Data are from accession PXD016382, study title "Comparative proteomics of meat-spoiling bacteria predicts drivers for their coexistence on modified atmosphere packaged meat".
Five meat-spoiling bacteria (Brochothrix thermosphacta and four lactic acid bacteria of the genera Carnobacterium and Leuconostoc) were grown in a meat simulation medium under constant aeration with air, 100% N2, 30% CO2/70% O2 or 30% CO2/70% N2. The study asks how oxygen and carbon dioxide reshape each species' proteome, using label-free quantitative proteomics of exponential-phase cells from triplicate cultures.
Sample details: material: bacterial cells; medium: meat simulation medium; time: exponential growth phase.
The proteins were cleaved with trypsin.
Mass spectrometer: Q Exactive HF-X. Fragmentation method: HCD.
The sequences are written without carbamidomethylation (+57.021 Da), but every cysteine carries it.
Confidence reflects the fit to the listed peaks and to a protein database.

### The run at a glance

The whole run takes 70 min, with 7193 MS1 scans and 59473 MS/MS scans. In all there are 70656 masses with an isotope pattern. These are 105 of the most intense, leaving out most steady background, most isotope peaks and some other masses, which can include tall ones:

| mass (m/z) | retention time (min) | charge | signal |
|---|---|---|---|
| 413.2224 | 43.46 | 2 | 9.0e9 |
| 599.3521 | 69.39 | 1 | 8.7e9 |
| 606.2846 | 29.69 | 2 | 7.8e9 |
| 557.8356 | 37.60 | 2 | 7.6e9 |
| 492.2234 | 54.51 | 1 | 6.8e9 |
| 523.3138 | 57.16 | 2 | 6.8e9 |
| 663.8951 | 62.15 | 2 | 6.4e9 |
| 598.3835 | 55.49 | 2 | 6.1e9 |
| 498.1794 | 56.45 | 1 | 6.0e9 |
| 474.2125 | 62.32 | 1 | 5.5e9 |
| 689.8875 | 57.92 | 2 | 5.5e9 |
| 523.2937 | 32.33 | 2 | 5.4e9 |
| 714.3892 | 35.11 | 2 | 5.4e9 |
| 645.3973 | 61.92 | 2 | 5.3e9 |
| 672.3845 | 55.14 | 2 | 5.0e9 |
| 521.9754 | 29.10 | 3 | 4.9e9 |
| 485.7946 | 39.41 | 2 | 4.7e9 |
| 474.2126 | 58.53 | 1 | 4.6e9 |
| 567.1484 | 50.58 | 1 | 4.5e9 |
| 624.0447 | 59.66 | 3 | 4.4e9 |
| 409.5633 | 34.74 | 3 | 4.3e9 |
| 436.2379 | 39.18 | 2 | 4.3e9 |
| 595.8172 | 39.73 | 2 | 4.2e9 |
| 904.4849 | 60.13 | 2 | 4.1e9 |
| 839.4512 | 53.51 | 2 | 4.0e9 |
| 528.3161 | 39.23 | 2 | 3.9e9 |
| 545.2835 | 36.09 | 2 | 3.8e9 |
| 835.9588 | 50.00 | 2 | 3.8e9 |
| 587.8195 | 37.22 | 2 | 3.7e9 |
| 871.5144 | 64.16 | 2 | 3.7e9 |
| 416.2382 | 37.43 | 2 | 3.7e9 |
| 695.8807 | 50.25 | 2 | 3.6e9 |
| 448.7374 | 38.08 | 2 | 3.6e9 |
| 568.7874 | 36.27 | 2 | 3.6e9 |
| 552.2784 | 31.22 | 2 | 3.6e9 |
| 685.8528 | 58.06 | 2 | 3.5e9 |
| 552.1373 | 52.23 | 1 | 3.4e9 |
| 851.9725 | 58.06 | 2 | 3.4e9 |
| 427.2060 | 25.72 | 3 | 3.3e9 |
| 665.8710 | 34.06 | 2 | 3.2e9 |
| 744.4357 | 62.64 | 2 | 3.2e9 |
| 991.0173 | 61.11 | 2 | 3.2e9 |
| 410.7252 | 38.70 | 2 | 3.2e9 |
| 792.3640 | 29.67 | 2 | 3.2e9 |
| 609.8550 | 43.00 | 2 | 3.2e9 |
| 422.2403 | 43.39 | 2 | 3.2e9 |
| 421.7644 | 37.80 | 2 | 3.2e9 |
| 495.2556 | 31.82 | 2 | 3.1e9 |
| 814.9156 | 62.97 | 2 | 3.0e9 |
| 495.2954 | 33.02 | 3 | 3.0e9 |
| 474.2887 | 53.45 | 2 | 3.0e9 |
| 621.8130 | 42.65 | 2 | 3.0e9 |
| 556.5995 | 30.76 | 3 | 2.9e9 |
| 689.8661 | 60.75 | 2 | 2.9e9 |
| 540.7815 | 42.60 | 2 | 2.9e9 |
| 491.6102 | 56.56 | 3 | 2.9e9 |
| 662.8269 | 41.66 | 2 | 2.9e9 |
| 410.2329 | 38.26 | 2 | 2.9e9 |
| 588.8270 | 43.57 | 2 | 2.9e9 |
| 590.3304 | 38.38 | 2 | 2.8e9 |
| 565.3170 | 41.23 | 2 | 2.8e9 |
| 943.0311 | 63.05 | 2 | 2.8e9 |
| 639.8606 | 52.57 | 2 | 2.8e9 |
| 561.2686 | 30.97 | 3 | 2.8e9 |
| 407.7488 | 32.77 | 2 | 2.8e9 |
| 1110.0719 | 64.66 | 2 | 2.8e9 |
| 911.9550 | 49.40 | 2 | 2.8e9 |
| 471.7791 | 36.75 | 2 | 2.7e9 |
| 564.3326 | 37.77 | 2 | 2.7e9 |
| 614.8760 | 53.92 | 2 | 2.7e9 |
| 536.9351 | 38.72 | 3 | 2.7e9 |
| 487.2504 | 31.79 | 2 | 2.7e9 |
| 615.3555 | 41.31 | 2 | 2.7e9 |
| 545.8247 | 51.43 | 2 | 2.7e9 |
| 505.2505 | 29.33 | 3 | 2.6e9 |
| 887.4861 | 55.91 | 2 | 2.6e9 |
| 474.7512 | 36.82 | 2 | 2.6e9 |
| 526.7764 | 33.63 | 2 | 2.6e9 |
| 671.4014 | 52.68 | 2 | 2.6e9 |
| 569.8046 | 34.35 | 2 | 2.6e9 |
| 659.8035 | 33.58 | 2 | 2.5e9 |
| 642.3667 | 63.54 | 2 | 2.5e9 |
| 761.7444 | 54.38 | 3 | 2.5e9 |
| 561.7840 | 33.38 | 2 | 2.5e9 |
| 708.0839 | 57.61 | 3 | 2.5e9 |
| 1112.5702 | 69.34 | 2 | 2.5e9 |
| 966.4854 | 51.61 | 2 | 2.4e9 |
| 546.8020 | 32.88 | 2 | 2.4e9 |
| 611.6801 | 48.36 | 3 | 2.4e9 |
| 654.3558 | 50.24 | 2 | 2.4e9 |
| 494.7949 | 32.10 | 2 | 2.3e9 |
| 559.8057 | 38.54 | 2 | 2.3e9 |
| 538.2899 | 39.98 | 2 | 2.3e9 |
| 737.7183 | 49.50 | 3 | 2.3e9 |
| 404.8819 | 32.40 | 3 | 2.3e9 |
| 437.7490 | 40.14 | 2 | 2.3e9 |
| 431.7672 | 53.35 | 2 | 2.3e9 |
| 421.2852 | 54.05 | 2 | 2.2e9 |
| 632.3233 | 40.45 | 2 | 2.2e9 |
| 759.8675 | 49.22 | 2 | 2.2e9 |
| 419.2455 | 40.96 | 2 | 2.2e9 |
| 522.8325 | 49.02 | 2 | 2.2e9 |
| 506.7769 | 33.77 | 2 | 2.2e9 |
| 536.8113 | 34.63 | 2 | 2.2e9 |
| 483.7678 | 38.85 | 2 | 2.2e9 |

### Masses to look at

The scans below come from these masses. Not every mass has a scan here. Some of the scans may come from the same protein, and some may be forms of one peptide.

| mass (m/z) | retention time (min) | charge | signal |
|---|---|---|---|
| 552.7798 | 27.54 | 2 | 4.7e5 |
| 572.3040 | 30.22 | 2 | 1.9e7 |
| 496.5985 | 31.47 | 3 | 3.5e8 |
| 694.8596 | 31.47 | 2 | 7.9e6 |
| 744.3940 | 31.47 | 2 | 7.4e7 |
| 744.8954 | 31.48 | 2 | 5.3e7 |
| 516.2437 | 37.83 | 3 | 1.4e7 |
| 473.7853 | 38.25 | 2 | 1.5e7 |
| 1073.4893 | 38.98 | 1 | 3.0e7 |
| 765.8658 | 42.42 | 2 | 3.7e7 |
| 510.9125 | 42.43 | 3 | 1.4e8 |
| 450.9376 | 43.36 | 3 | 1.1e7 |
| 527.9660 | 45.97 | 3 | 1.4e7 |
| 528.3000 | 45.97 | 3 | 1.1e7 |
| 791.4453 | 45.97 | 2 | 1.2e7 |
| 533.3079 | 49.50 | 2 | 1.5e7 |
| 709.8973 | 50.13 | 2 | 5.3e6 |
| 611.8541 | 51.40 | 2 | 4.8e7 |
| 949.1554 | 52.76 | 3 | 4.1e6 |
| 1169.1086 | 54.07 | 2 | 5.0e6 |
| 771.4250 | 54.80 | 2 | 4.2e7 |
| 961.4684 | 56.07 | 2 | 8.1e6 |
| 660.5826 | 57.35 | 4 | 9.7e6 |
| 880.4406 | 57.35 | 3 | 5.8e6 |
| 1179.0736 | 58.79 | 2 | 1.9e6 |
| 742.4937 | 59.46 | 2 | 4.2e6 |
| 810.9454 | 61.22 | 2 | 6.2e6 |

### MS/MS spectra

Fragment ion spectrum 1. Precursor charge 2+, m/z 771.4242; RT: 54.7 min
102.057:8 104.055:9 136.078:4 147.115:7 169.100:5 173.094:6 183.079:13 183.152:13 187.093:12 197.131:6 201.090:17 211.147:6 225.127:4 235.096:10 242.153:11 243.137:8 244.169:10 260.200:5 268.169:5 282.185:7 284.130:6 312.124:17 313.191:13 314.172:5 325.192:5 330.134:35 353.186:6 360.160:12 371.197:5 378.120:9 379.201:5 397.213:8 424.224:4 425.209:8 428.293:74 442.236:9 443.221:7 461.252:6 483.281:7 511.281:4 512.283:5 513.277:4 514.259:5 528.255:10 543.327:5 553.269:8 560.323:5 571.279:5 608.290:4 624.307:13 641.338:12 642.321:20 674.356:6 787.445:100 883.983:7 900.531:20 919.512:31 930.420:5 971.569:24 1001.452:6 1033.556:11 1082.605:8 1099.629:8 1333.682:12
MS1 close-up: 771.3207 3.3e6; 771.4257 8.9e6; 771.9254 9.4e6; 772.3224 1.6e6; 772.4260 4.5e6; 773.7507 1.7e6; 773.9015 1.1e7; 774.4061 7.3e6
Candidates:
1. EAELQAIPFDPAIK, 99%
Marked peaks: 102.06 (a1) | 147.12 (y1) | 169.10 (int(PA)) | 173.09 (a2) | 183.08 (b2-H2O) | 183.15 (int(IP-CO)) | 201.09 (b2) | 211.15 (int(IP)) | 225.13 (int(EL-H2O)) | 242.15 (int(LQ)) | 243.14 (int(EL)) | 260.20 (y2) | 282.19 (int(AIP)) | 284.13 (int(DPA)) | 312.12 (b3-H2O) | 313.19 (int(LQA)) | 314.17 (int(AEL)) | 330.13 (b3) | 353.19 (int(ELQ-H2O)) | 360.16 (int(PFD)) | 371.20 (int(ELQ)) | 397.21 (int(DPAI)) | 425.21 (b4-H2O) | 428.29 (y4) | 442.24 (int(AELQ)) | 443.22 (b4) | 528.26 (int(PFDPA)) | 553.27 (b5-H2O) | 571.28 (b5) | 624.31 (b6-H2O) | 641.34 (int(PFDPAI)) | 642.32 (b6) | 787.45 (y7) | 900.53 (y8) | 971.57 (y9) | 1082.61 (y10-NH3) | 1099.63 (y10)

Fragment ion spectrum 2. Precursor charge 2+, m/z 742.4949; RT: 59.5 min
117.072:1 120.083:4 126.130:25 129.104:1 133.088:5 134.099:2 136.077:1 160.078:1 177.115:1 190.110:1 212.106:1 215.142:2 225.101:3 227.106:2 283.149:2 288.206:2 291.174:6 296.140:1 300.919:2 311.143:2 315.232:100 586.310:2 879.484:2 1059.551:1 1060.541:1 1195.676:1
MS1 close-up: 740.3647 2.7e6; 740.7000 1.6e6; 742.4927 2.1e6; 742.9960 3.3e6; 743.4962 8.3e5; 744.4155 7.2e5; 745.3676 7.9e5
Candidates: no reliable match

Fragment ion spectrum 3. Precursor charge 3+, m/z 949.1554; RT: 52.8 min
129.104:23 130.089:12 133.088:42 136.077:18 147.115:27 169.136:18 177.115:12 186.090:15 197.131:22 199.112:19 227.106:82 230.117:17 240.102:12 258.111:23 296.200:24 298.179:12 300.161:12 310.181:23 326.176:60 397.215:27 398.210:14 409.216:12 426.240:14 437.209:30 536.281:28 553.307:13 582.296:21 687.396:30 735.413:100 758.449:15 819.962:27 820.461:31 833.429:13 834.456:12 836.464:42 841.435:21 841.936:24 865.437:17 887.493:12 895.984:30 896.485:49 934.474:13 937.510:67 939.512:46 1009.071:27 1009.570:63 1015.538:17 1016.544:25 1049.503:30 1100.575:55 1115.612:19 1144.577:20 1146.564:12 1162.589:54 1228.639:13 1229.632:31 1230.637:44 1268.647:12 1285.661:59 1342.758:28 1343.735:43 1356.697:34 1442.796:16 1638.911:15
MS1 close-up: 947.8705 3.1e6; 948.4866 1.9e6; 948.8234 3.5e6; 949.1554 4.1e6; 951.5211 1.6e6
Candidates:
1. ESYKNQLADLPEVAGQYTTPSQLYK with an M+2 precursor, 99%
Marked peaks: 129.10 (y1-H2O) | 130.09 (y1-NH3) | 136.08 (imm(Y)) | 147.12 (y1) | 300.16 (int(LAD)) | 310.18 (y2) | 326.18 (int(DLP)) | 397.22 (int(ADLP)) | 426.24 (int(PSQL)) | 582.30 (int(PEVAGQ)) | 735.41 (y6) | 836.46 (y7) | 841.44 (y15++) | 841.94 (y15++ isotope) | 934.47 (b8) | 937.51 (y8) | 1049.50 (b9) | 1100.58 (y9) | 1144.58 (b10-H2O) | 1162.59 (b10) | 1228.64 (y10) | 1229.63 (y10 isotope) | 1230.64 (y10 2nd isotope) | 1285.66 (y11) | 1356.70 (y12)

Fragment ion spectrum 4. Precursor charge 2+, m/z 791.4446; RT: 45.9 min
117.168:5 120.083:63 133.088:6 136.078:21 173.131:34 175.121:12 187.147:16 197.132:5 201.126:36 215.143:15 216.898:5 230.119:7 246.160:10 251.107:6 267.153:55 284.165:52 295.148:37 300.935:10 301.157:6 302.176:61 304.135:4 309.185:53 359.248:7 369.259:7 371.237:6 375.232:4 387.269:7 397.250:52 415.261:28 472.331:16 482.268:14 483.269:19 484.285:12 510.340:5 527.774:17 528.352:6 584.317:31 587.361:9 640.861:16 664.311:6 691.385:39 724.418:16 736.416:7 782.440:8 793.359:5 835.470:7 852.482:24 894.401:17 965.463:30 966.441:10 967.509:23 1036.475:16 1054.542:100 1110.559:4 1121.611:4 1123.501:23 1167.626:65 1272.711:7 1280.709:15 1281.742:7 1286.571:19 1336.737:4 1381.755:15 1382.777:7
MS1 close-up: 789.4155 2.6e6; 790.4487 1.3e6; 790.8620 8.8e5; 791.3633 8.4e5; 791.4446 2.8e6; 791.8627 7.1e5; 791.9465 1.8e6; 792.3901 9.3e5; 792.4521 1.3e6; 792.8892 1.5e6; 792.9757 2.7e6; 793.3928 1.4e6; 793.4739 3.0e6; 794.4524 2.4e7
Candidates:
1. SITIISDQHDLIAR, 99%
Marked peaks: 173.13 (a2) | 175.12 (y1) | 187.15 (int(IT-CO)) | 197.13 (int(IT-H2O)) | 201.13 (b2) | 215.14 (int(IT)) | 246.16 (y2) | 284.17 (b3-H2O) | 302.18 (b3) | 359.25 (y3) | 387.27 (a4) | 397.25 (b4-H2O) | 415.26 (b4) | 472.33 (y4) | 510.34 (b5-H2O) | 527.77 (y9++) | 528.35 (b5) | 584.32 (y10++) | 587.36 (y5) | 640.86 (y11++) | 691.39 (y12++) | 724.42 (y6) | 782.44 (precursor-H2O++) | 852.48 (y7) | 967.51 (y8) | 1054.54 (y9) | 1110.56 (b10) | 1167.63 (y10) | 1280.71 (y11) | 1336.74 (b12) | 1381.76 (y12)

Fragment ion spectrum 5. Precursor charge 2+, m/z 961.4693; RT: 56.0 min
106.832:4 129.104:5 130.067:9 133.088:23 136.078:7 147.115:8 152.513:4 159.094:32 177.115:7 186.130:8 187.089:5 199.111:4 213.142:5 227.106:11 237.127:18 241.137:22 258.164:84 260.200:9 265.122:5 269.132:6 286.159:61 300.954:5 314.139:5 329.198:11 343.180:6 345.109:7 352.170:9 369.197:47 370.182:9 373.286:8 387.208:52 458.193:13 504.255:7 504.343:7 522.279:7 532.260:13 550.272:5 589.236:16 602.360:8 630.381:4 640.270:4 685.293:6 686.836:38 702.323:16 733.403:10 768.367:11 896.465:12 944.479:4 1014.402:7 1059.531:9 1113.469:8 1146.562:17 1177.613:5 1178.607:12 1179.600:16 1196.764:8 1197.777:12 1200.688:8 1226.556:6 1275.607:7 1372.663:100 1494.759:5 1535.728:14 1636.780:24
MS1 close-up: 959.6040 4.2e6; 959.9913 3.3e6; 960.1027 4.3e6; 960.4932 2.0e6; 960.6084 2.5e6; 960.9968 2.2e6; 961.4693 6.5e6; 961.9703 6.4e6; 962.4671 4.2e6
Candidates:
1. WVTYPESYYMNEVIK, 99%
Marked peaks: 129.10 (y1-H2O) | 136.08 (imm(Y)) | 147.12 (y1) | 159.09 (imm(W)) | 199.11 (int(PE-CO)) | 227.11 (int(PE)) | 237.13 (int(TY-CO)) | 258.16 (a2) | 260.20 (y2) | 265.12 (int(TY)) | 286.16 (b2) | 314.14 (int(PES)) | 369.20 (b3-H2O) | 387.21 (b3) | 522.28 (a4) | 532.26 (b4-H2O) | 550.27 (b4) | 602.36 (y5) | 640.27 (int(PESYY)) | 686.84 (y11++) | 733.40 (y6) | 768.37 (y12++) | 896.47 (y7) | 1059.53 (y8) | 1146.56 (y9) | 1275.61 (y10) | 1372.66 (y11) | 1535.73 (y12) | 1636.78 (y13)

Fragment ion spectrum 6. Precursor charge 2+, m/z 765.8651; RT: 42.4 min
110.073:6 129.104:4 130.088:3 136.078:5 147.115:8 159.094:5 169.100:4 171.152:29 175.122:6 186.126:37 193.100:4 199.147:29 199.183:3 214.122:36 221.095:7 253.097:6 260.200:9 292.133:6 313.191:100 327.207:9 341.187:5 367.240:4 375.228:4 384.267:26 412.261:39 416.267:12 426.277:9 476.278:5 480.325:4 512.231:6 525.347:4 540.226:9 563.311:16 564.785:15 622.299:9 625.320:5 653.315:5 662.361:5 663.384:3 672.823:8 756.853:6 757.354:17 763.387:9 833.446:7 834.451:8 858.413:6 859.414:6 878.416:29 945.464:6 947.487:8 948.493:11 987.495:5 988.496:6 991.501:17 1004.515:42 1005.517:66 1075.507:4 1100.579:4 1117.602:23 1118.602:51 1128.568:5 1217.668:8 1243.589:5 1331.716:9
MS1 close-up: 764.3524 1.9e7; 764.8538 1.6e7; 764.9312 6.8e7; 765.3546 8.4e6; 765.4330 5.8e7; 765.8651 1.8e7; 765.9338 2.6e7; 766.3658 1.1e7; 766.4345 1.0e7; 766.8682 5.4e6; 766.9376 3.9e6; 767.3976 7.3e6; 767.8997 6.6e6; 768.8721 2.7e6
Candidates:
1. WTDHIDTMDQLR, 99%
Marked peaks: 110.07 (imm(H)) | 159.09 (imm(W)) | 175.12 (y1) | 416.27 (y3) | 512.23 (a4) | 540.23 (b4) | 564.79 (y9++) | 622.30 (y10++) | 625.32 (a5) | 653.32 (b5) | 672.82 (y11++) | 756.85 (precursor-H2O++) | 757.35 (precursor-NH3++) | 763.39 (y6) | 878.42 (y7) | 991.50 (y8) | 1128.57 (y9) | 1243.59 (y10)
Probably co-isolated: VVNVIGNGNVSTDIK (2+), giving 147.12 (y1) | 199.15 (b2) | 260.20 (y2) | 313.19 (b3) | 375.23 (y3) | 412.26 (b4) | 476.28 (y4) | 525.35 (b5) | 563.31 (y5) | 833.45 (y8) | 947.49 (y9) | 1004.52 (y10) | 1117.60 (y11)

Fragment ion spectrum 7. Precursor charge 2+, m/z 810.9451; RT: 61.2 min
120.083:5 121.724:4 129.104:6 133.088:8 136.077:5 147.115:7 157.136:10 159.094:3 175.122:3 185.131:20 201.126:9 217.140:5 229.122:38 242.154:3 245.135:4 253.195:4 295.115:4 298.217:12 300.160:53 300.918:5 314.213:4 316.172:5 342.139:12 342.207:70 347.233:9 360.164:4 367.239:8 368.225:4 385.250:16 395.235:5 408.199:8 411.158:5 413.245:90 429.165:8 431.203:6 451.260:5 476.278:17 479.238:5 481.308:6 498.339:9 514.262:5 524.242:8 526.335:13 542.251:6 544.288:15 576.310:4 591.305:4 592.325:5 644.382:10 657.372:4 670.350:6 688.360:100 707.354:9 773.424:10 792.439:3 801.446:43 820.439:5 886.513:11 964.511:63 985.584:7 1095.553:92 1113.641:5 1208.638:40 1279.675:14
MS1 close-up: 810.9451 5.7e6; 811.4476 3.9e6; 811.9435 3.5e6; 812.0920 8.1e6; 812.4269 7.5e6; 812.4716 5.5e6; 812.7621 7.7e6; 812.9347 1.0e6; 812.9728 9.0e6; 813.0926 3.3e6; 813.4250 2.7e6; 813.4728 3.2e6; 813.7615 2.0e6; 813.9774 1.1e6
Candidates:
1. IDLAIMYLPDESIK, 99%
Marked peaks: 129.10 (y1-H2O) | 136.08 (imm(Y)) | 147.12 (y1) | 157.14 (int(LA-CO)) | 185.13 (int(LA)) | 201.13 (a2) | 217.14 (int(IM-CO)) | 229.12 (b2) | 245.14 (int(IM)) | 295.12 (int(MY)) | 298.22 (int(LAI)) | 300.16 (int(DLA)) | 314.21 (a3) | 316.17 (int(AIM)) | 342.21 (b3) | 347.23 (y3) | 385.25 (a4) | 395.24 (b4-H2O) | 408.20 (int(IMY)) | 413.25 (b4) | 429.17 (int(PDES)) | 476.28 (y4) | 479.24 (int(AIMY)) | 498.34 (a5) | 526.34 (b5) | 542.25 (int(PDESI)) | 591.31 (y5) | 657.37 (b6) | 670.35 (y6-H2O) | 688.36 (y6) | 792.44 (a7) | 801.45 (y7) | 820.44 (b7) | 964.51 (y8) | 1095.55 (y9) | 1208.64 (y10) | 1279.68 (y11)

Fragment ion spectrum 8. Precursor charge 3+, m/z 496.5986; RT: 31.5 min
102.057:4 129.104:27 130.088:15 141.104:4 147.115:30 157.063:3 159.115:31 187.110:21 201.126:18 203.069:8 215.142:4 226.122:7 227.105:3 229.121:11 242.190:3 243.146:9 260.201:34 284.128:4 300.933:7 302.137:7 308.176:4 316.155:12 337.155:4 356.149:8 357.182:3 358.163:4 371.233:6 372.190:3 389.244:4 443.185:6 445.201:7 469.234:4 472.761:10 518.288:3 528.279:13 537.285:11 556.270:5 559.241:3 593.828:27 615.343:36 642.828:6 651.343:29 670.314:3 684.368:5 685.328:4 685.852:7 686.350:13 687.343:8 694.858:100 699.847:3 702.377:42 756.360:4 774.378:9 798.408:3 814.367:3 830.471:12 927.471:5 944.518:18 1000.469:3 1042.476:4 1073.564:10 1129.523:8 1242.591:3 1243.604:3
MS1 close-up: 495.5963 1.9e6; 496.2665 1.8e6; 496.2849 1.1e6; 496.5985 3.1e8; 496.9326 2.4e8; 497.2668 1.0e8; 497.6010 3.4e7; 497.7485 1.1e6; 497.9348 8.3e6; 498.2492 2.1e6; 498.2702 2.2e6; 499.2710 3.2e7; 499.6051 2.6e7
Candidates:
1. VSDLENKSPEEIK, 99%
Marked peaks: 102.06 (imm(E)) | 129.10 (y1-H2O) | 130.09 (y1-NH3) | 147.12 (y1) | 159.12 (a2) | 187.11 (b2) | 201.13 (int(DL-CO)) | 203.07 (int(SD)) | 227.11 (int(PE)) | 229.12 (int(DL)) | 242.19 (y2-H2O) | 243.15 (int(NK)) | 260.20 (y2) | 284.13 (b3-H2O) | 302.14 (b3) | 308.18 (y5++) | 316.16 (int(SDL)) | 356.15 (int(PEE)) | 357.18 (int(LEN)) | 358.16 (int(DLE)) | 371.23 (y3-H2O) | 372.19 (int(ENK)) | 389.24 (y3) | 443.19 (int(SPEE)) | 445.20 (int(SDLE)) | 469.23 (int(PEEI)) | 472.76 (y8++) | 518.29 (y4) | 528.28 (y9-H2O++) | 537.29 (y9++) | 593.83 (y10++) | 615.34 (y5) | 642.83 (y11-NH3++) | 651.34 (y11++) | 684.37 (y6-H2O) | 685.85 (y12-H2O++) | 686.35 (y12-NH3++) | 694.86 (y12++) | 702.38 (y6) | 830.47 (y7) | 944.52 (y8) | 1073.56 (y9)

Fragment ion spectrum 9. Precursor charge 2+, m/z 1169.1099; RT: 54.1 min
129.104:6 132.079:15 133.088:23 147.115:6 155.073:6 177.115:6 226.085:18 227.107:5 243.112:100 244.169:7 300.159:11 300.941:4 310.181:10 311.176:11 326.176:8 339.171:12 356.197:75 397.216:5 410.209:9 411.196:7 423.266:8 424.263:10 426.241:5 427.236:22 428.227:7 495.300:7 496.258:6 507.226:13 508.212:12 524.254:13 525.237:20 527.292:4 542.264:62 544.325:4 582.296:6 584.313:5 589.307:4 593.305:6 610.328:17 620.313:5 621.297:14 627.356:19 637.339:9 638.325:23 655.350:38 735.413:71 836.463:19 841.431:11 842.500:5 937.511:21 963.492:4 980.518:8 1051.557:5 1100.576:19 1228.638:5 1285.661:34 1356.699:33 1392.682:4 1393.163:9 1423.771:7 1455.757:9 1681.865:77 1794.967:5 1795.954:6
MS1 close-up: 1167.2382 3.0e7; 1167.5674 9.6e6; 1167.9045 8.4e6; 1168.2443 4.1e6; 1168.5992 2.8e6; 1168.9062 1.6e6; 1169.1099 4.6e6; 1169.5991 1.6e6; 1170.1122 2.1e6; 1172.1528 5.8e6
Candidates:
1. NQLADLPEVAGQYTTPSQLYK with an M+1 precursor, 99%
Marked peaks: 129.10 (y1-H2O) | 147.12 (y1) | 226.09 (b2-NH3) | 227.11 (int(PE)) | 243.11 (b2) | 300.16 (int(LAD)) | 310.18 (y2) | 326.18 (int(DLP)) | 339.17 (b3-NH3) | 356.20 (b3) | 397.22 (int(ADLP)) | 410.21 (b4-NH3) | 423.27 (y3) | 426.24 (int(PSQL)) | 427.24 (b4) | 524.25 (b5-H2O) | 525.24 (b5-NH3) | 542.26 (b5) | 582.30 (int(PEVAGQ)) | 589.31 (int(PSQLY)) | 627.36 (a6) | 637.34 (b6-H2O) | 638.33 (b6-NH3) | 655.35 (b6) | 735.41 (y6) | 836.46 (y7) | 841.43 (y15++) | 937.51 (y8) | 963.49 (b9-NH3) | 980.52 (b9) | 1051.56 (b10) | 1100.58 (y9) | 1228.64 (y10) | 1285.66 (y11) | 1356.70 (y12) | 1455.76 (y13) | 1681.87 (y15) | 1794.97 (y16)

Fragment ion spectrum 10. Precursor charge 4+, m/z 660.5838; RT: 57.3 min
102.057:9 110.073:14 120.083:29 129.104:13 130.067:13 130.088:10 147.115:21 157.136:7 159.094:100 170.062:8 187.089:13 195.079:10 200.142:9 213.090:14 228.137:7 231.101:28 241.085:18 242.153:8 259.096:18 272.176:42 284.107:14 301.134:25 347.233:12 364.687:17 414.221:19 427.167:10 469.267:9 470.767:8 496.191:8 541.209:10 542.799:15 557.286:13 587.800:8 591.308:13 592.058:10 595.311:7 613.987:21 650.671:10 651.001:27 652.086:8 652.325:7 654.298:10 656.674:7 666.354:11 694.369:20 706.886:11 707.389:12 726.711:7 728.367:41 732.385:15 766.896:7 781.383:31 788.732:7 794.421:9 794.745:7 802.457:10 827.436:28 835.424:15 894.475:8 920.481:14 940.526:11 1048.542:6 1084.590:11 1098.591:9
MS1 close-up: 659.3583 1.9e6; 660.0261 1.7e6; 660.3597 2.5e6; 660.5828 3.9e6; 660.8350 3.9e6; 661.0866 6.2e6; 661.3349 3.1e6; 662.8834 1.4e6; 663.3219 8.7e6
Candidates:
1. EEWNLQGIHDFATSAIVHEDSLK, 99%
Marked peaks: 102.06 (a1) | 110.07 (imm(H)) | 120.08 (imm(F)) | 129.10 (y1-H2O) | 130.09 (y1-NH3) | 147.12 (y1) | 159.09 (imm(W)) | 200.14 (int(NL-CO)) | 228.14 (int(NL)) | 231.10 (a2) | 241.09 (b2-H2O) | 242.15 (int(LQ)) | 259.10 (b2) | 301.13 (int(WN)) | 347.23 (y3) | 364.69 (y6++) | 414.22 (y7++) | 427.17 (b3-H2O) | 470.77 (y8++) | 541.21 (b4-H2O) | 557.29 (y15+++) | 591.31 (y5) | 613.99 (y17+++) | 654.30 (b5-H2O) | 656.67 (y18+++) | 694.37 (y19+++) | 728.37 (y6) | 732.39 (y20+++) | 766.90 (y14++) | 827.44 (y7) | 835.42 (y15++) | 920.48 (y17++) | 940.53 (y8) | 1098.59 (y10)
Probably co-isolated: FPIRVELNDLDASDFVK (3+), giving 666.35 (y6) | 781.38 (y7) | 894.48 (y8) | 1084.59 (b9)

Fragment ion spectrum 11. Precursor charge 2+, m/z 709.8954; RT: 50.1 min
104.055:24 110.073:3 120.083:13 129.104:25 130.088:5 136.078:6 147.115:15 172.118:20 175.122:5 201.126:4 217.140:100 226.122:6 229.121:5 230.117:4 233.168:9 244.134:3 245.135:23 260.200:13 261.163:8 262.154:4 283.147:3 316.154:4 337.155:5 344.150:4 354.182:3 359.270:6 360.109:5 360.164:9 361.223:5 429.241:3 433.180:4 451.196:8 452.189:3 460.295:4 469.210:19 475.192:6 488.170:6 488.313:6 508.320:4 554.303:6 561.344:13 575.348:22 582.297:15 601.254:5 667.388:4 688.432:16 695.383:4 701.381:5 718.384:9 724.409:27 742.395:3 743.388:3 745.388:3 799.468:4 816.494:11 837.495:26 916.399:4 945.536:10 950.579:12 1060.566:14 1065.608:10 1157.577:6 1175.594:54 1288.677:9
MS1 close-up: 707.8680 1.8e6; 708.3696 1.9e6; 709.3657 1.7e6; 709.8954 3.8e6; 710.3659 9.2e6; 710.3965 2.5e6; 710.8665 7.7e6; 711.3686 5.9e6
Candidates:
1. [Gln->pyro-Glu]-QNKDILYTVVSR, 99%
Marked peaks: 136.08 (imm(Y)) | 175.12 (y1) | 262.15 (y2) | 337.16 (b3-NH3) | 354.18 (b3) | 361.22 (y3) | 451.20 (b4-H2O) | 452.19 (b4-NH3) | 460.30 (y4) | 469.21 (b4) | 554.30 (a5) | 561.34 (y5) | 582.30 (b5) | 667.39 (a6) | 695.38 (b6) | 701.38 (precursor-NH3++) | 724.41 (y6) | 837.50 (y7) | 950.58 (y8) | 1065.61 (y9)
Probably co-isolated: MLDDEQISEVIK (2+), giving 147.12 (y1) | 245.14 (b2) | 260.20 (y2) | 359.27 (y3) | 360.16 (b3) | 475.19 (b4) | 488.31 (y4) | 575.35 (y5) | 688.43 (y6) | 816.49 (y7) | 945.54 (y8) | 1060.57 (y9) | 1175.59 (y10) | 1288.68 (y11)

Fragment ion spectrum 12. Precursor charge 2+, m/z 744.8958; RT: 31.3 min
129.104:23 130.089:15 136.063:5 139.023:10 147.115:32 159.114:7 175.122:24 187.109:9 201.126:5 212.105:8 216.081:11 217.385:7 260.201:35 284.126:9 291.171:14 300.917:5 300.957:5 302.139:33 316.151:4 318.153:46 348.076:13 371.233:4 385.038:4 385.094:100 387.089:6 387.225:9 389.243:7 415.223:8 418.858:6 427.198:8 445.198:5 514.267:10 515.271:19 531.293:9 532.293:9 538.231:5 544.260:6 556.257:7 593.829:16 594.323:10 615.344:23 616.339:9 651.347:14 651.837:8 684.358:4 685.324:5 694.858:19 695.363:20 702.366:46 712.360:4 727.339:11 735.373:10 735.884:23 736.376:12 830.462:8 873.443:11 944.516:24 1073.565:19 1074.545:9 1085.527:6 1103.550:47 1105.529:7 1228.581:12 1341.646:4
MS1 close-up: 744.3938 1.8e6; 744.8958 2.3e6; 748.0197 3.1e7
Candidates:
1. VSDLENKSPEEIK with an M+1 precursor, 99%
Marked peaks: 129.10 (y1-H2O) | 130.09 (y1-NH3) | 147.12 (y1) | 159.11 (a2) | 187.11 (b2) | 260.20 (y2) | 284.13 (b3-H2O) | 302.14 (b3) | 371.23 (y3-H2O) | 389.24 (y3) | 415.22 (b4) | 445.20 (int(SDLE)) | 544.26 (b5) | 593.83 (y10++) | 615.34 (y5) | 651.35 (y11++) | 684.36 (y6-H2O) | 694.86 (y12++) | 695.36 (y12++ isotope) | 702.37 (y6) | 735.37 (precursor-H2O++) | 735.88 (precursor-NH3++) | 830.46 (y7) | 873.44 (b8) | 944.52 (y8) | 1073.57 (y9) | 1228.58 (b11) | 1341.65 (b12)

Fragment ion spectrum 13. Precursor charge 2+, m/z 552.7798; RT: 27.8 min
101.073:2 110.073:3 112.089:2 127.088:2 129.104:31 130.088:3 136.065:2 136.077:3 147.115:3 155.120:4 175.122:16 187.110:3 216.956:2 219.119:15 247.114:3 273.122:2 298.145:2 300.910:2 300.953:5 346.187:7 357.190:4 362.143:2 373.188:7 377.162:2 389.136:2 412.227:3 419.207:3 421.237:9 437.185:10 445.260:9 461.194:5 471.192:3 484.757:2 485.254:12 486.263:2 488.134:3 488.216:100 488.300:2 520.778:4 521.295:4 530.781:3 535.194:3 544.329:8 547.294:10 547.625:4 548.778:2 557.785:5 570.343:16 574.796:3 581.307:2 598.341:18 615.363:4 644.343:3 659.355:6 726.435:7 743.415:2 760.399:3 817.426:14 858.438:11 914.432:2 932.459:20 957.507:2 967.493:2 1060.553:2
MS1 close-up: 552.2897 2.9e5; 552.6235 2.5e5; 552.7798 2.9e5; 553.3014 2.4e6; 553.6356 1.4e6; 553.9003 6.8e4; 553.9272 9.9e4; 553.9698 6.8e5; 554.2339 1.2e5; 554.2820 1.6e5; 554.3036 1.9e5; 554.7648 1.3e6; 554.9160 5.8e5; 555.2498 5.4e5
Candidates:
1. M[Oxidation]VDVNTQGPK, 90%
Marked peaks: 101.07 (imm(Q)) | 129.10 (y1-H2O) | 130.09 (y1-NH3) | 147.12 (y1) | 219.12 (a2) | 247.11 (b2) | 298.15 (b3-CH4SO) | 362.14 (b3) | 412.23 (y4-NH3) | 520.78 (precursor-CH4SO++) | 644.34 (y6) | 743.42 (y7) | 858.44 (y8) | 957.51 (y9)

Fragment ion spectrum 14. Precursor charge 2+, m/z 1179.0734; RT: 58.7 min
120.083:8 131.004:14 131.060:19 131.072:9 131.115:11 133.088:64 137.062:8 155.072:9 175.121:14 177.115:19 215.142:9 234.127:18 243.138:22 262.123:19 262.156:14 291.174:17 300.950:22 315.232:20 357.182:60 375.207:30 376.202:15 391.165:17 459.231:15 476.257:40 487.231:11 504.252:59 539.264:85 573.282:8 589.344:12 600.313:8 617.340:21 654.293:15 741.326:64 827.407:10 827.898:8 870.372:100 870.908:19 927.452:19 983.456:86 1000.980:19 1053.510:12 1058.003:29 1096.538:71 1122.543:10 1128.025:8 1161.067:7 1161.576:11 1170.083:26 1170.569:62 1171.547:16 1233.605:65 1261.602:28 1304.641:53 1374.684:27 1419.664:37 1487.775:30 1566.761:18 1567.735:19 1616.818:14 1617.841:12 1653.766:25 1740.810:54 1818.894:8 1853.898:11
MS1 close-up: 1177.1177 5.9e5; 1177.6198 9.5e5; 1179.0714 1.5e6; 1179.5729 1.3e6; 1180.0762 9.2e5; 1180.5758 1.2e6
Candidates:
1. IENFLSSFDAHLIESDYNSR, 99%
Marked peaks: 120.08 (imm(F)) | 175.12 (y1) | 215.14 (a2) | 234.13 (int(NF-CO)) | 243.14 (b2) | 262.12 (int(NF)) | 262.16 (y2) | 357.18 (b3) | 375.21 (int(NFL)) | 376.20 (y3) | 391.17 (int(ENF)) | 476.26 (a4) | 487.23 (b4-NH3) | 504.25 (b4) | 539.26 (y4) | 589.34 (a5) | 600.31 (b5-NH3) | 617.34 (b5) | 654.29 (y5) | 741.33 (y6) | 870.37 (y7) | 870.91 (y15++) | 927.45 (y16++) | 983.46 (y8) | 1000.98 (y17++) | 1053.51 (b9) | 1058.00 (y18++) | 1096.54 (y9) | 1170.57 (precursor-NH3++) | 1233.61 (y10) | 1261.60 (b11) | 1304.64 (y11) | 1374.68 (b12) | 1419.66 (y12) | 1487.78 (b13) | 1616.82 (b14) | 1653.77 (y14) | 1740.81 (y15) | 1818.89 (b16) | 1853.90 (y16)

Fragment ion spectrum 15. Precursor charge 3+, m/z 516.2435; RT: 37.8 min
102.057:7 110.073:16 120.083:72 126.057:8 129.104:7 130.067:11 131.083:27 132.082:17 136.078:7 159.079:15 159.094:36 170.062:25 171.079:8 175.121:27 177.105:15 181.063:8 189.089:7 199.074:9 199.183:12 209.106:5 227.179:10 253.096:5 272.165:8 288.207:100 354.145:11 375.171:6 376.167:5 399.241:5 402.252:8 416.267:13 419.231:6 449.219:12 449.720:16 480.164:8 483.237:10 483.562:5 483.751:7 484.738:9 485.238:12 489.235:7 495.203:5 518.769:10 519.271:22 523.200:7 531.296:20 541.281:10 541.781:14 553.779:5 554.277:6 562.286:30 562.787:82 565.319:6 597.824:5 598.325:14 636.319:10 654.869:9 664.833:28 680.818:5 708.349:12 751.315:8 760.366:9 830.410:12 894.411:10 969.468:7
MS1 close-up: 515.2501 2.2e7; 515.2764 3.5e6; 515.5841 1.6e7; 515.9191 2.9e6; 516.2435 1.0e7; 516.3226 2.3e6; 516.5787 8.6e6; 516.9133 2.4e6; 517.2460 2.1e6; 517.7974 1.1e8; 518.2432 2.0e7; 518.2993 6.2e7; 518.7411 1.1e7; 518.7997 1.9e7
Compared with scan 6, the neutral mass is about 15.99 Da heavier. Recurring here: scan 6's y1 and y3. Shifted by that mass, divided by the ion's charge: scan 6's y7 to 894.41, y11++ to 680.82.
Candidates:
1. WTDHIDTM[Oxidation]DQLR, 99%
Marked peaks: 110.07 (imm(H)) | 159.09 (imm(W)) | 175.12 (y1) | 288.21 (y2) | 354.15 (int(TDH)) | 375.17 (a3) | 399.24 (y3-NH3) | 416.27 (y3) | 531.30 (y4) | 680.82 (y11++) | 830.41 (y7-CH4SO) | 894.41 (y7)

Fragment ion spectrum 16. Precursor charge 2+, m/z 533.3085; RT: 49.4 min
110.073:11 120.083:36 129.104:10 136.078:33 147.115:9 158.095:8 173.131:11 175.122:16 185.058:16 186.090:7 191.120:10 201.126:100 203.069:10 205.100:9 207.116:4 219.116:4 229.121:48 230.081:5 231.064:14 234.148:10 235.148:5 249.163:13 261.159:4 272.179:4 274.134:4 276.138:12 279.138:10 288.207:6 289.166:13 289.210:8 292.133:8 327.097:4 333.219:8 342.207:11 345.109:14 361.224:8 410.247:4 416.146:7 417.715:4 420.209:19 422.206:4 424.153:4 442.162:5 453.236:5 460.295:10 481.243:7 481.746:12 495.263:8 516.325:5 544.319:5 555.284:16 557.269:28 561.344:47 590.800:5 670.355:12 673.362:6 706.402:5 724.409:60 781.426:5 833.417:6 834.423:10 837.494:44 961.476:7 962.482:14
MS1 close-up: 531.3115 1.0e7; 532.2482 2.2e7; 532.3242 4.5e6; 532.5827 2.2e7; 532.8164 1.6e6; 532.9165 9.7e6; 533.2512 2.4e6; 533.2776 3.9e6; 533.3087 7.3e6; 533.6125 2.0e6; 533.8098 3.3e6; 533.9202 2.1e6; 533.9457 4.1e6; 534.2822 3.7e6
Relative to scan 11, the neutral mass is about 353.17 Da lighter. Shared peaks include scan 11's y1, y3, y4, y5, y6 and y7. Moved by the same mass: scan 11's b5 to 229.12 (b2 here), b6 to 342.21 (b3 here).
Candidates:
1. DILYTVVSR, 55%
2. DLLYTAITR, 40%
The fragments do not clearly separate these candidates.
Marked peaks under the best match: 136.08 (imm(Y)) | 158.10 (y1-NH3) | 175.12 (y1) | 201.13 (a2) | 229.12 (b2) | 342.21 (b3) | 361.22 (y3) | 410.25 (y7-H2O++) | 460.30 (y4) | 544.32 (y5-NH3) | 561.34 (y5) | 706.40 (y6-H2O) | 724.41 (y6) | 837.49 (y7)
Probably co-isolated: DDNAAFGAYLHMGGR (3+), giving 231.06 (b2) | 289.17 (y3) | 345.11 (b3) | 416.15 (b4) | 420.21 (y4) | 557.27 (y5) | 670.36 (y6) | 833.42 (y7) | 961.48 (y9)

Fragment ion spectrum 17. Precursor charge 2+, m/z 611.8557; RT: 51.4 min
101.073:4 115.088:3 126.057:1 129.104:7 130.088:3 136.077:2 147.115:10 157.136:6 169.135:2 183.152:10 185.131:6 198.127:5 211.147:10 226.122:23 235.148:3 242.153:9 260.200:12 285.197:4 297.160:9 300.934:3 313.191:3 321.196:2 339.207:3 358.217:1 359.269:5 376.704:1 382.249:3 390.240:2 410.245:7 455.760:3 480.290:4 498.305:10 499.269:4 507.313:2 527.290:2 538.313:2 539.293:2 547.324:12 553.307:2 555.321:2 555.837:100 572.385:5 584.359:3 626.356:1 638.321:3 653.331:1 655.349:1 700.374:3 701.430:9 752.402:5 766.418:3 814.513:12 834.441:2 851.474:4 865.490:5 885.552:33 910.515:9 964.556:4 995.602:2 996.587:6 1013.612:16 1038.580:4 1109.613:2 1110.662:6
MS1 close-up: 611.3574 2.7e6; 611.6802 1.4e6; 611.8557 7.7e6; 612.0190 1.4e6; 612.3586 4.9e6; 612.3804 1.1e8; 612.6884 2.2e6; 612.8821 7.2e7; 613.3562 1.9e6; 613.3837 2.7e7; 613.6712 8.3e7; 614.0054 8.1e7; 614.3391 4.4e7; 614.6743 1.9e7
Candidates:
1. IAGAPLFYSVGK, 99%
Marked peaks: 129.10 (y1-H2O) | 130.09 (y1-NH3) | 136.08 (imm(Y)) | 147.12 (y1) | 157.14 (a2) | 185.13 (b2) | 242.15 (b3) | 285.20 (y3-H2O) | 313.19 (b4) | 382.25 (a5) | 390.24 (y4) | 410.25 (b5) | 455.76 (y8++) | 553.31 (y5) | 700.37 (y6) | 910.52 (y8) | 1038.58 (y10) | 1109.61 (y11)
Probably co-isolated: IPQALENVVLK (2+), giving 211.15 (b2) | 260.20 (y2) | 339.21 (b3) | 359.27 (y3) | 572.39 (y5) | 701.43 (y6) | 766.42 (b7) | 814.51 (y7) | 865.49 (b8) | 885.55 (y8) | 964.56 (b9) | 1013.61 (y9) | 1110.66 (y10)

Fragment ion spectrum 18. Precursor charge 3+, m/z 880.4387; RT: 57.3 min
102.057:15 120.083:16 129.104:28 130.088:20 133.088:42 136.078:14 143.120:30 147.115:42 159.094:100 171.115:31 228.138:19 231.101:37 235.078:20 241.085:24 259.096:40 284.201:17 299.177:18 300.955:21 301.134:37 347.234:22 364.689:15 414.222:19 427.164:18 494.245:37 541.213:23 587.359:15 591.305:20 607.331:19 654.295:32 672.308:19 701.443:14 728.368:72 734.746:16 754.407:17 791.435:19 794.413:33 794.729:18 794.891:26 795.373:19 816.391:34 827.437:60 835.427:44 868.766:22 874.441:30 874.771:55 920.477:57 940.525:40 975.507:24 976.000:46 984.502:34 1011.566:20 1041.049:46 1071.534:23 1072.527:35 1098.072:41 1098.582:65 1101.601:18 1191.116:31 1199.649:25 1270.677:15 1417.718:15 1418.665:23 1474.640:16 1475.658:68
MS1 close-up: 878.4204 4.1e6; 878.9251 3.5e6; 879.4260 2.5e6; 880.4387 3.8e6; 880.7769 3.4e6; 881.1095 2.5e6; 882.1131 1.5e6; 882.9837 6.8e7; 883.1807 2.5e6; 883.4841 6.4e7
The same neutral mass as scan 10, at another charge and at about the same time. The peaks in common include that scan's y6, y6++, y7, y7++, y8, y10, y15++ and y17++.
Candidates:
1. EEWNLQGIHDFATSAIVHEDSLK, 99%
Marked peaks: 102.06 (a1) | 120.08 (imm(F)) | 129.10 (y1-H2O) | 130.09 (y1-NH3) | 143.12 (int(GI-CO)) | 147.12 (y1) | 159.09 (imm(W)) | 171.12 (int(GI)) | 228.14 (int(NL)) | 231.10 (a2) | 241.09 (b2-H2O) | 259.10 (b2) | 284.20 (int(AIV)) | 299.18 (int(LQG)) | 301.13 (int(WN)) | 347.23 (y3) | 364.69 (y6++) | 414.22 (y7++) | 427.16 (b3-H2O) | 541.21 (b4-H2O) | 591.31 (y5) | 654.30 (b5-H2O) | 672.31 (b5) | 728.37 (y6) | 794.41 (y21+++) | 827.44 (y7) | 835.43 (y15++) | 874.44 (precursor-H2O+++) | 874.77 (precursor-NH3+++) | 920.48 (y17++) | 940.53 (y8) | 975.51 (y18-H2O++) | 976.00 (y18-NH3++) | 984.50 (y18++) | 1011.57 (y9) | 1041.05 (y19++) | 1098.07 (y20++) | 1098.58 (y10) | 1191.12 (y21++) | 1199.65 (y11) | 1270.68 (y12)

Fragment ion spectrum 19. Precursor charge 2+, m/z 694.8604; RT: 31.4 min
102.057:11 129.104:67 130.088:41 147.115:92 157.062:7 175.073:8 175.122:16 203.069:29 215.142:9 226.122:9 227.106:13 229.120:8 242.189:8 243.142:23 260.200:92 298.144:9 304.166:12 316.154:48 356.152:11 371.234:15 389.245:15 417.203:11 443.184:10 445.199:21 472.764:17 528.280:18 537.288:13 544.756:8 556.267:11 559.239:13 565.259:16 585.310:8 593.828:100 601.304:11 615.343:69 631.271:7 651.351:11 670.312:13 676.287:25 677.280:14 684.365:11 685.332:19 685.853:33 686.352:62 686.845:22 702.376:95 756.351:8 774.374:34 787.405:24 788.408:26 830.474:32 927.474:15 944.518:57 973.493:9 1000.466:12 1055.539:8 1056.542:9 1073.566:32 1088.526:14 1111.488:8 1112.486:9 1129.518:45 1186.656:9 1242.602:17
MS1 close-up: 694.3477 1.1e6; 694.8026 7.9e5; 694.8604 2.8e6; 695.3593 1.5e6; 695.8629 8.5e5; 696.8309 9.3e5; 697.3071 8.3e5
Relative to scan 8, this peptide measures about 99.07 Da lighter. The two peak together, so the shorter may have broken off the longer in the ion source. The peaks in common include that scan's y5, y6, y7, y8, y8++, y9, y9++ and y10++. Shifted by that mass: that scan's b3 to 203.07 (b2 here).
Candidates:
1. SDLENKSPEEIK, 99%
Marked peaks: 102.06 (imm(E)) | 129.10 (y1-H2O) | 130.09 (y1-NH3) | 147.12 (y1) | 175.07 (a2) | 203.07 (b2) | 227.11 (int(PE)) | 229.12 (int(DL)) | 242.19 (y2-H2O) | 260.20 (y2) | 298.14 (b3-H2O) | 316.15 (b3) | 356.15 (int(PEE)) | 371.23 (y3-H2O) | 389.25 (y3) | 417.20 (a4) | 443.18 (int(SPEE)) | 445.20 (b4) | 472.76 (y8++) | 528.28 (y9-H2O++) | 537.29 (y9++) | 559.24 (b5) | 565.26 (b10++) | 585.31 (y10-NH3++) | 593.83 (y10++) | 615.34 (y5) | 670.31 (b6-NH3) | 684.37 (y6-H2O) | 685.85 (precursor-H2O++) | 686.35 (precursor-NH3++) | 702.38 (y6) | 774.37 (b7) | 830.47 (y7) | 944.52 (y8) | 1000.47 (b9) | 1056.54 (y9-NH3) | 1073.57 (y9) | 1112.49 (b10-NH3) | 1129.52 (b10) | 1186.66 (y10) | 1242.60 (b11)

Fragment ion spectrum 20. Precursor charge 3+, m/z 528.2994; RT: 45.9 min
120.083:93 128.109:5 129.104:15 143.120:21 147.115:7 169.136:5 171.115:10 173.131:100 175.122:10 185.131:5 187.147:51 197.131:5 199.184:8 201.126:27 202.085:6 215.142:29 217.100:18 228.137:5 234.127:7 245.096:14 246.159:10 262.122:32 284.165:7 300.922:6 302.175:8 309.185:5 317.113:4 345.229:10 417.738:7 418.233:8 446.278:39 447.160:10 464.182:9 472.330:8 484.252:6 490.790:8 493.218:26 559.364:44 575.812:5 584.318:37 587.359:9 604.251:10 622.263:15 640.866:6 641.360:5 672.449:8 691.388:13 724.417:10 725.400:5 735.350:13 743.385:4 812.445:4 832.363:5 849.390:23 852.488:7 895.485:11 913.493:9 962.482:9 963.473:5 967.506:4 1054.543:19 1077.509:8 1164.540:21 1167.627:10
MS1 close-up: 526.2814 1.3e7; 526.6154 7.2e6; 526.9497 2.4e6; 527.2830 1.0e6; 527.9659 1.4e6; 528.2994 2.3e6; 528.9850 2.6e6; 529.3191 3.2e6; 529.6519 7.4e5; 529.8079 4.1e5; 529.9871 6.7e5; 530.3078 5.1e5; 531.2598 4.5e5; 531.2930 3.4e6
Candidates:
1. SITIISDQHDLIAR with an M+1 precursor, 99%
Marked peaks: 173.13 (a2) | 175.12 (y1) | 201.13 (b2) | 246.16 (y2) | 284.17 (b3-H2O) | 302.18 (b3) | 417.74 (y7-H2O++) | 418.23 (y7-NH3++) | 472.33 (y4) | 584.32 (y10++) | 587.36 (y5) | 640.87 (y11++) | 691.39 (y12++) | 724.42 (y6) | 852.49 (y7) | 967.51 (y8) | 1054.54 (y9) | 1167.63 (y10)

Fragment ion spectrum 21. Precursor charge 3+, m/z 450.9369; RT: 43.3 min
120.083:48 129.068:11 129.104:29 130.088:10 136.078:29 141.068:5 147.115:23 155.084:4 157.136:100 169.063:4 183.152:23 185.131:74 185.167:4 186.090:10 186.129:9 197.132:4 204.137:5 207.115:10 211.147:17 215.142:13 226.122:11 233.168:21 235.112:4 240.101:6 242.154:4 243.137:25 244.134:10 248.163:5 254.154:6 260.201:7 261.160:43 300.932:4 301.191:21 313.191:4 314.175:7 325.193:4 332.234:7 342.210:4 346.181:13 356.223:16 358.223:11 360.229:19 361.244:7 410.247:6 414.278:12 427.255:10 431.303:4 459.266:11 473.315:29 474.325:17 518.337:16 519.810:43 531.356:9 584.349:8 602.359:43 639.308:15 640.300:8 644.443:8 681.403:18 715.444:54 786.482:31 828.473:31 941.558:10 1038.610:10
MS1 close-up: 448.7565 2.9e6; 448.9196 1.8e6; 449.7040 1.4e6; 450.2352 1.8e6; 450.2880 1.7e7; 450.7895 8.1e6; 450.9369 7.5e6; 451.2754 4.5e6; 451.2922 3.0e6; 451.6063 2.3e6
Against scan 17, the neutral mass is about 128.09 Da heavier. Recurring here: scan 17's b2, b3, b4, b5 and y1. Moved by the same mass, divided by the ion's charge: that scan's y4 to 518.34 (y5 here), y5 to 681.40 (y6 here), y6 to 828.47 (y7 here), y8 to 1038.61 (y9 here), y8++ to 519.81 (y9++ here).
Candidates:
1. IAGAPLFYSVGKK, 98%
Marked peaks: 120.08 (imm(F)) | 129.07 (int(AG)) | 129.10 (y1-H2O) | 130.09 (y1-NH3) | 136.08 (imm(Y)) | 147.12 (y1) | 157.14 (a2) | 183.15 (int(PL-CO)) | 185.13 (b2) | 211.15 (int(PL)) | 226.12 (int(GAP)) | 242.15 (b3) | 244.13 (int(SVG)) | 313.19 (b4) | 332.23 (y3) | 410.25 (b5) | 414.28 (y4-NH3) | 431.30 (y4) | 518.34 (y5) | 519.81 (y9++) | 681.40 (y6) | 828.47 (y7) | 941.56 (y8) | 1038.61 (y9)
Probably co-isolated: LAIELVNK (2+), giving 261.16 (y2) | 360.23 (y3) | 473.32 (y4) | 602.36 (y5) | 715.44 (y6) | 786.48 (y7)

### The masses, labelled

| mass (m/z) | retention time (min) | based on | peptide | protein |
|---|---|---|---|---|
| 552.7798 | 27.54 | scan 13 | M[Oxidation]VDVNTQGPK | secA |
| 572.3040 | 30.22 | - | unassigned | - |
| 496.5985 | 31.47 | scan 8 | VSDLENKSPEEIK | secA |
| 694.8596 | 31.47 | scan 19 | SDLENKSPEEIK | secA |
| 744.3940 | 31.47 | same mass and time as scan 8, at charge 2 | VSDLENKSPEEIK | secA |
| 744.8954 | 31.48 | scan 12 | VSDLENKSPEEIK with an M+1 precursor | secA |
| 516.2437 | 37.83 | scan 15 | WTDHIDTM[Oxidation]DQLR | secA |
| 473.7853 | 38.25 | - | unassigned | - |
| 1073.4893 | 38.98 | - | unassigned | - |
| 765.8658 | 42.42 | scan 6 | WTDHIDTMDQLR | secA |
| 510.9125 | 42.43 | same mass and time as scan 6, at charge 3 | WTDHIDTMDQLR | secA |
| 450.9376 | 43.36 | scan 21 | IAGAPLFYSVGKK | LysR family transcriptional regulator (A0A2R8A095) |
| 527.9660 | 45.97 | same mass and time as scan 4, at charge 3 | SITIISDQHDLIAR | YitT family protein (A0A2R8A271) |
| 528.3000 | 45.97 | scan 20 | SITIISDQHDLIAR with an M+1 precursor | YitT family protein (A0A2R8A271) |
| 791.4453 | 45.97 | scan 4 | SITIISDQHDLIAR | YitT family protein (A0A2R8A271) |
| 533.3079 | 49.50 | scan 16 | DILYTVVSR (uncertain) | YitT family protein (A0A2R8A271), if the peptide is right |
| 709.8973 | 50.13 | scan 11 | [Gln->pyro-Glu]-QNKDILYTVVSR | YitT family protein (A0A2R8A271) |
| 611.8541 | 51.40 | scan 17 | IAGAPLFYSVGK | LysR family transcriptional regulator (A0A2R8A095) |
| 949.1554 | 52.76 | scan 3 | ESYKNQLADLPEVAGQYTTPSQLYK with an M+2 precursor | LysR family transcriptional regulator (A0A2R8A095) |
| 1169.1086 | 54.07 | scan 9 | NQLADLPEVAGQYTTPSQLYK with an M+1 precursor | LysR family transcriptional regulator (A0A2R8A095) |
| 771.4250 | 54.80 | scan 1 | EAELQAIPFDPAIK | LysR family transcriptional regulator (A0A2R8A095) |
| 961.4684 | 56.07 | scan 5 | WVTYPESYYMNEVIK | LysR family transcriptional regulator (A0A2R8A095) |
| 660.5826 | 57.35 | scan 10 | EEWNLQGIHDFATSAIVHEDSLK | secA |
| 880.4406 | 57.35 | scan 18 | EEWNLQGIHDFATSAIVHEDSLK | secA |
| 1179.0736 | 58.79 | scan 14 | IENFLSSFDAHLIESDYNSR | LysR family transcriptional regulator (A0A2R8A095) |
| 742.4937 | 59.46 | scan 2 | unassigned | - |
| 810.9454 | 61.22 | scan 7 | IDLAIMYLPDESIK | LysR family transcriptional regulator (A0A2R8A095) |

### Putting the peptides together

- Scans 1, 3, 5, 7, 9, 14, 17 and 21: 8 peptides of LysR family transcriptional regulator (CKN69_10165, A0A2R8A095). These scans cover residues 50-62, 149-162, 202-241, 263-276 and 293-312 of its 317 residues.
- Scans 4, 11 and 20: 2 peptides of YitT family protein (CKN69_12715, A0A2R8A271). These scans cover residues 196-209 and 231-242 of its 281 residues. Scan 16 may belong here too.
- Scans 6, 8, 10, 12, 13, 15, 18 and 19: 5 peptides of Protein translocase subunit SecA (secA, A0A2R7ZY25). These scans cover residues 640-685 and 725-736 of its 842 residues.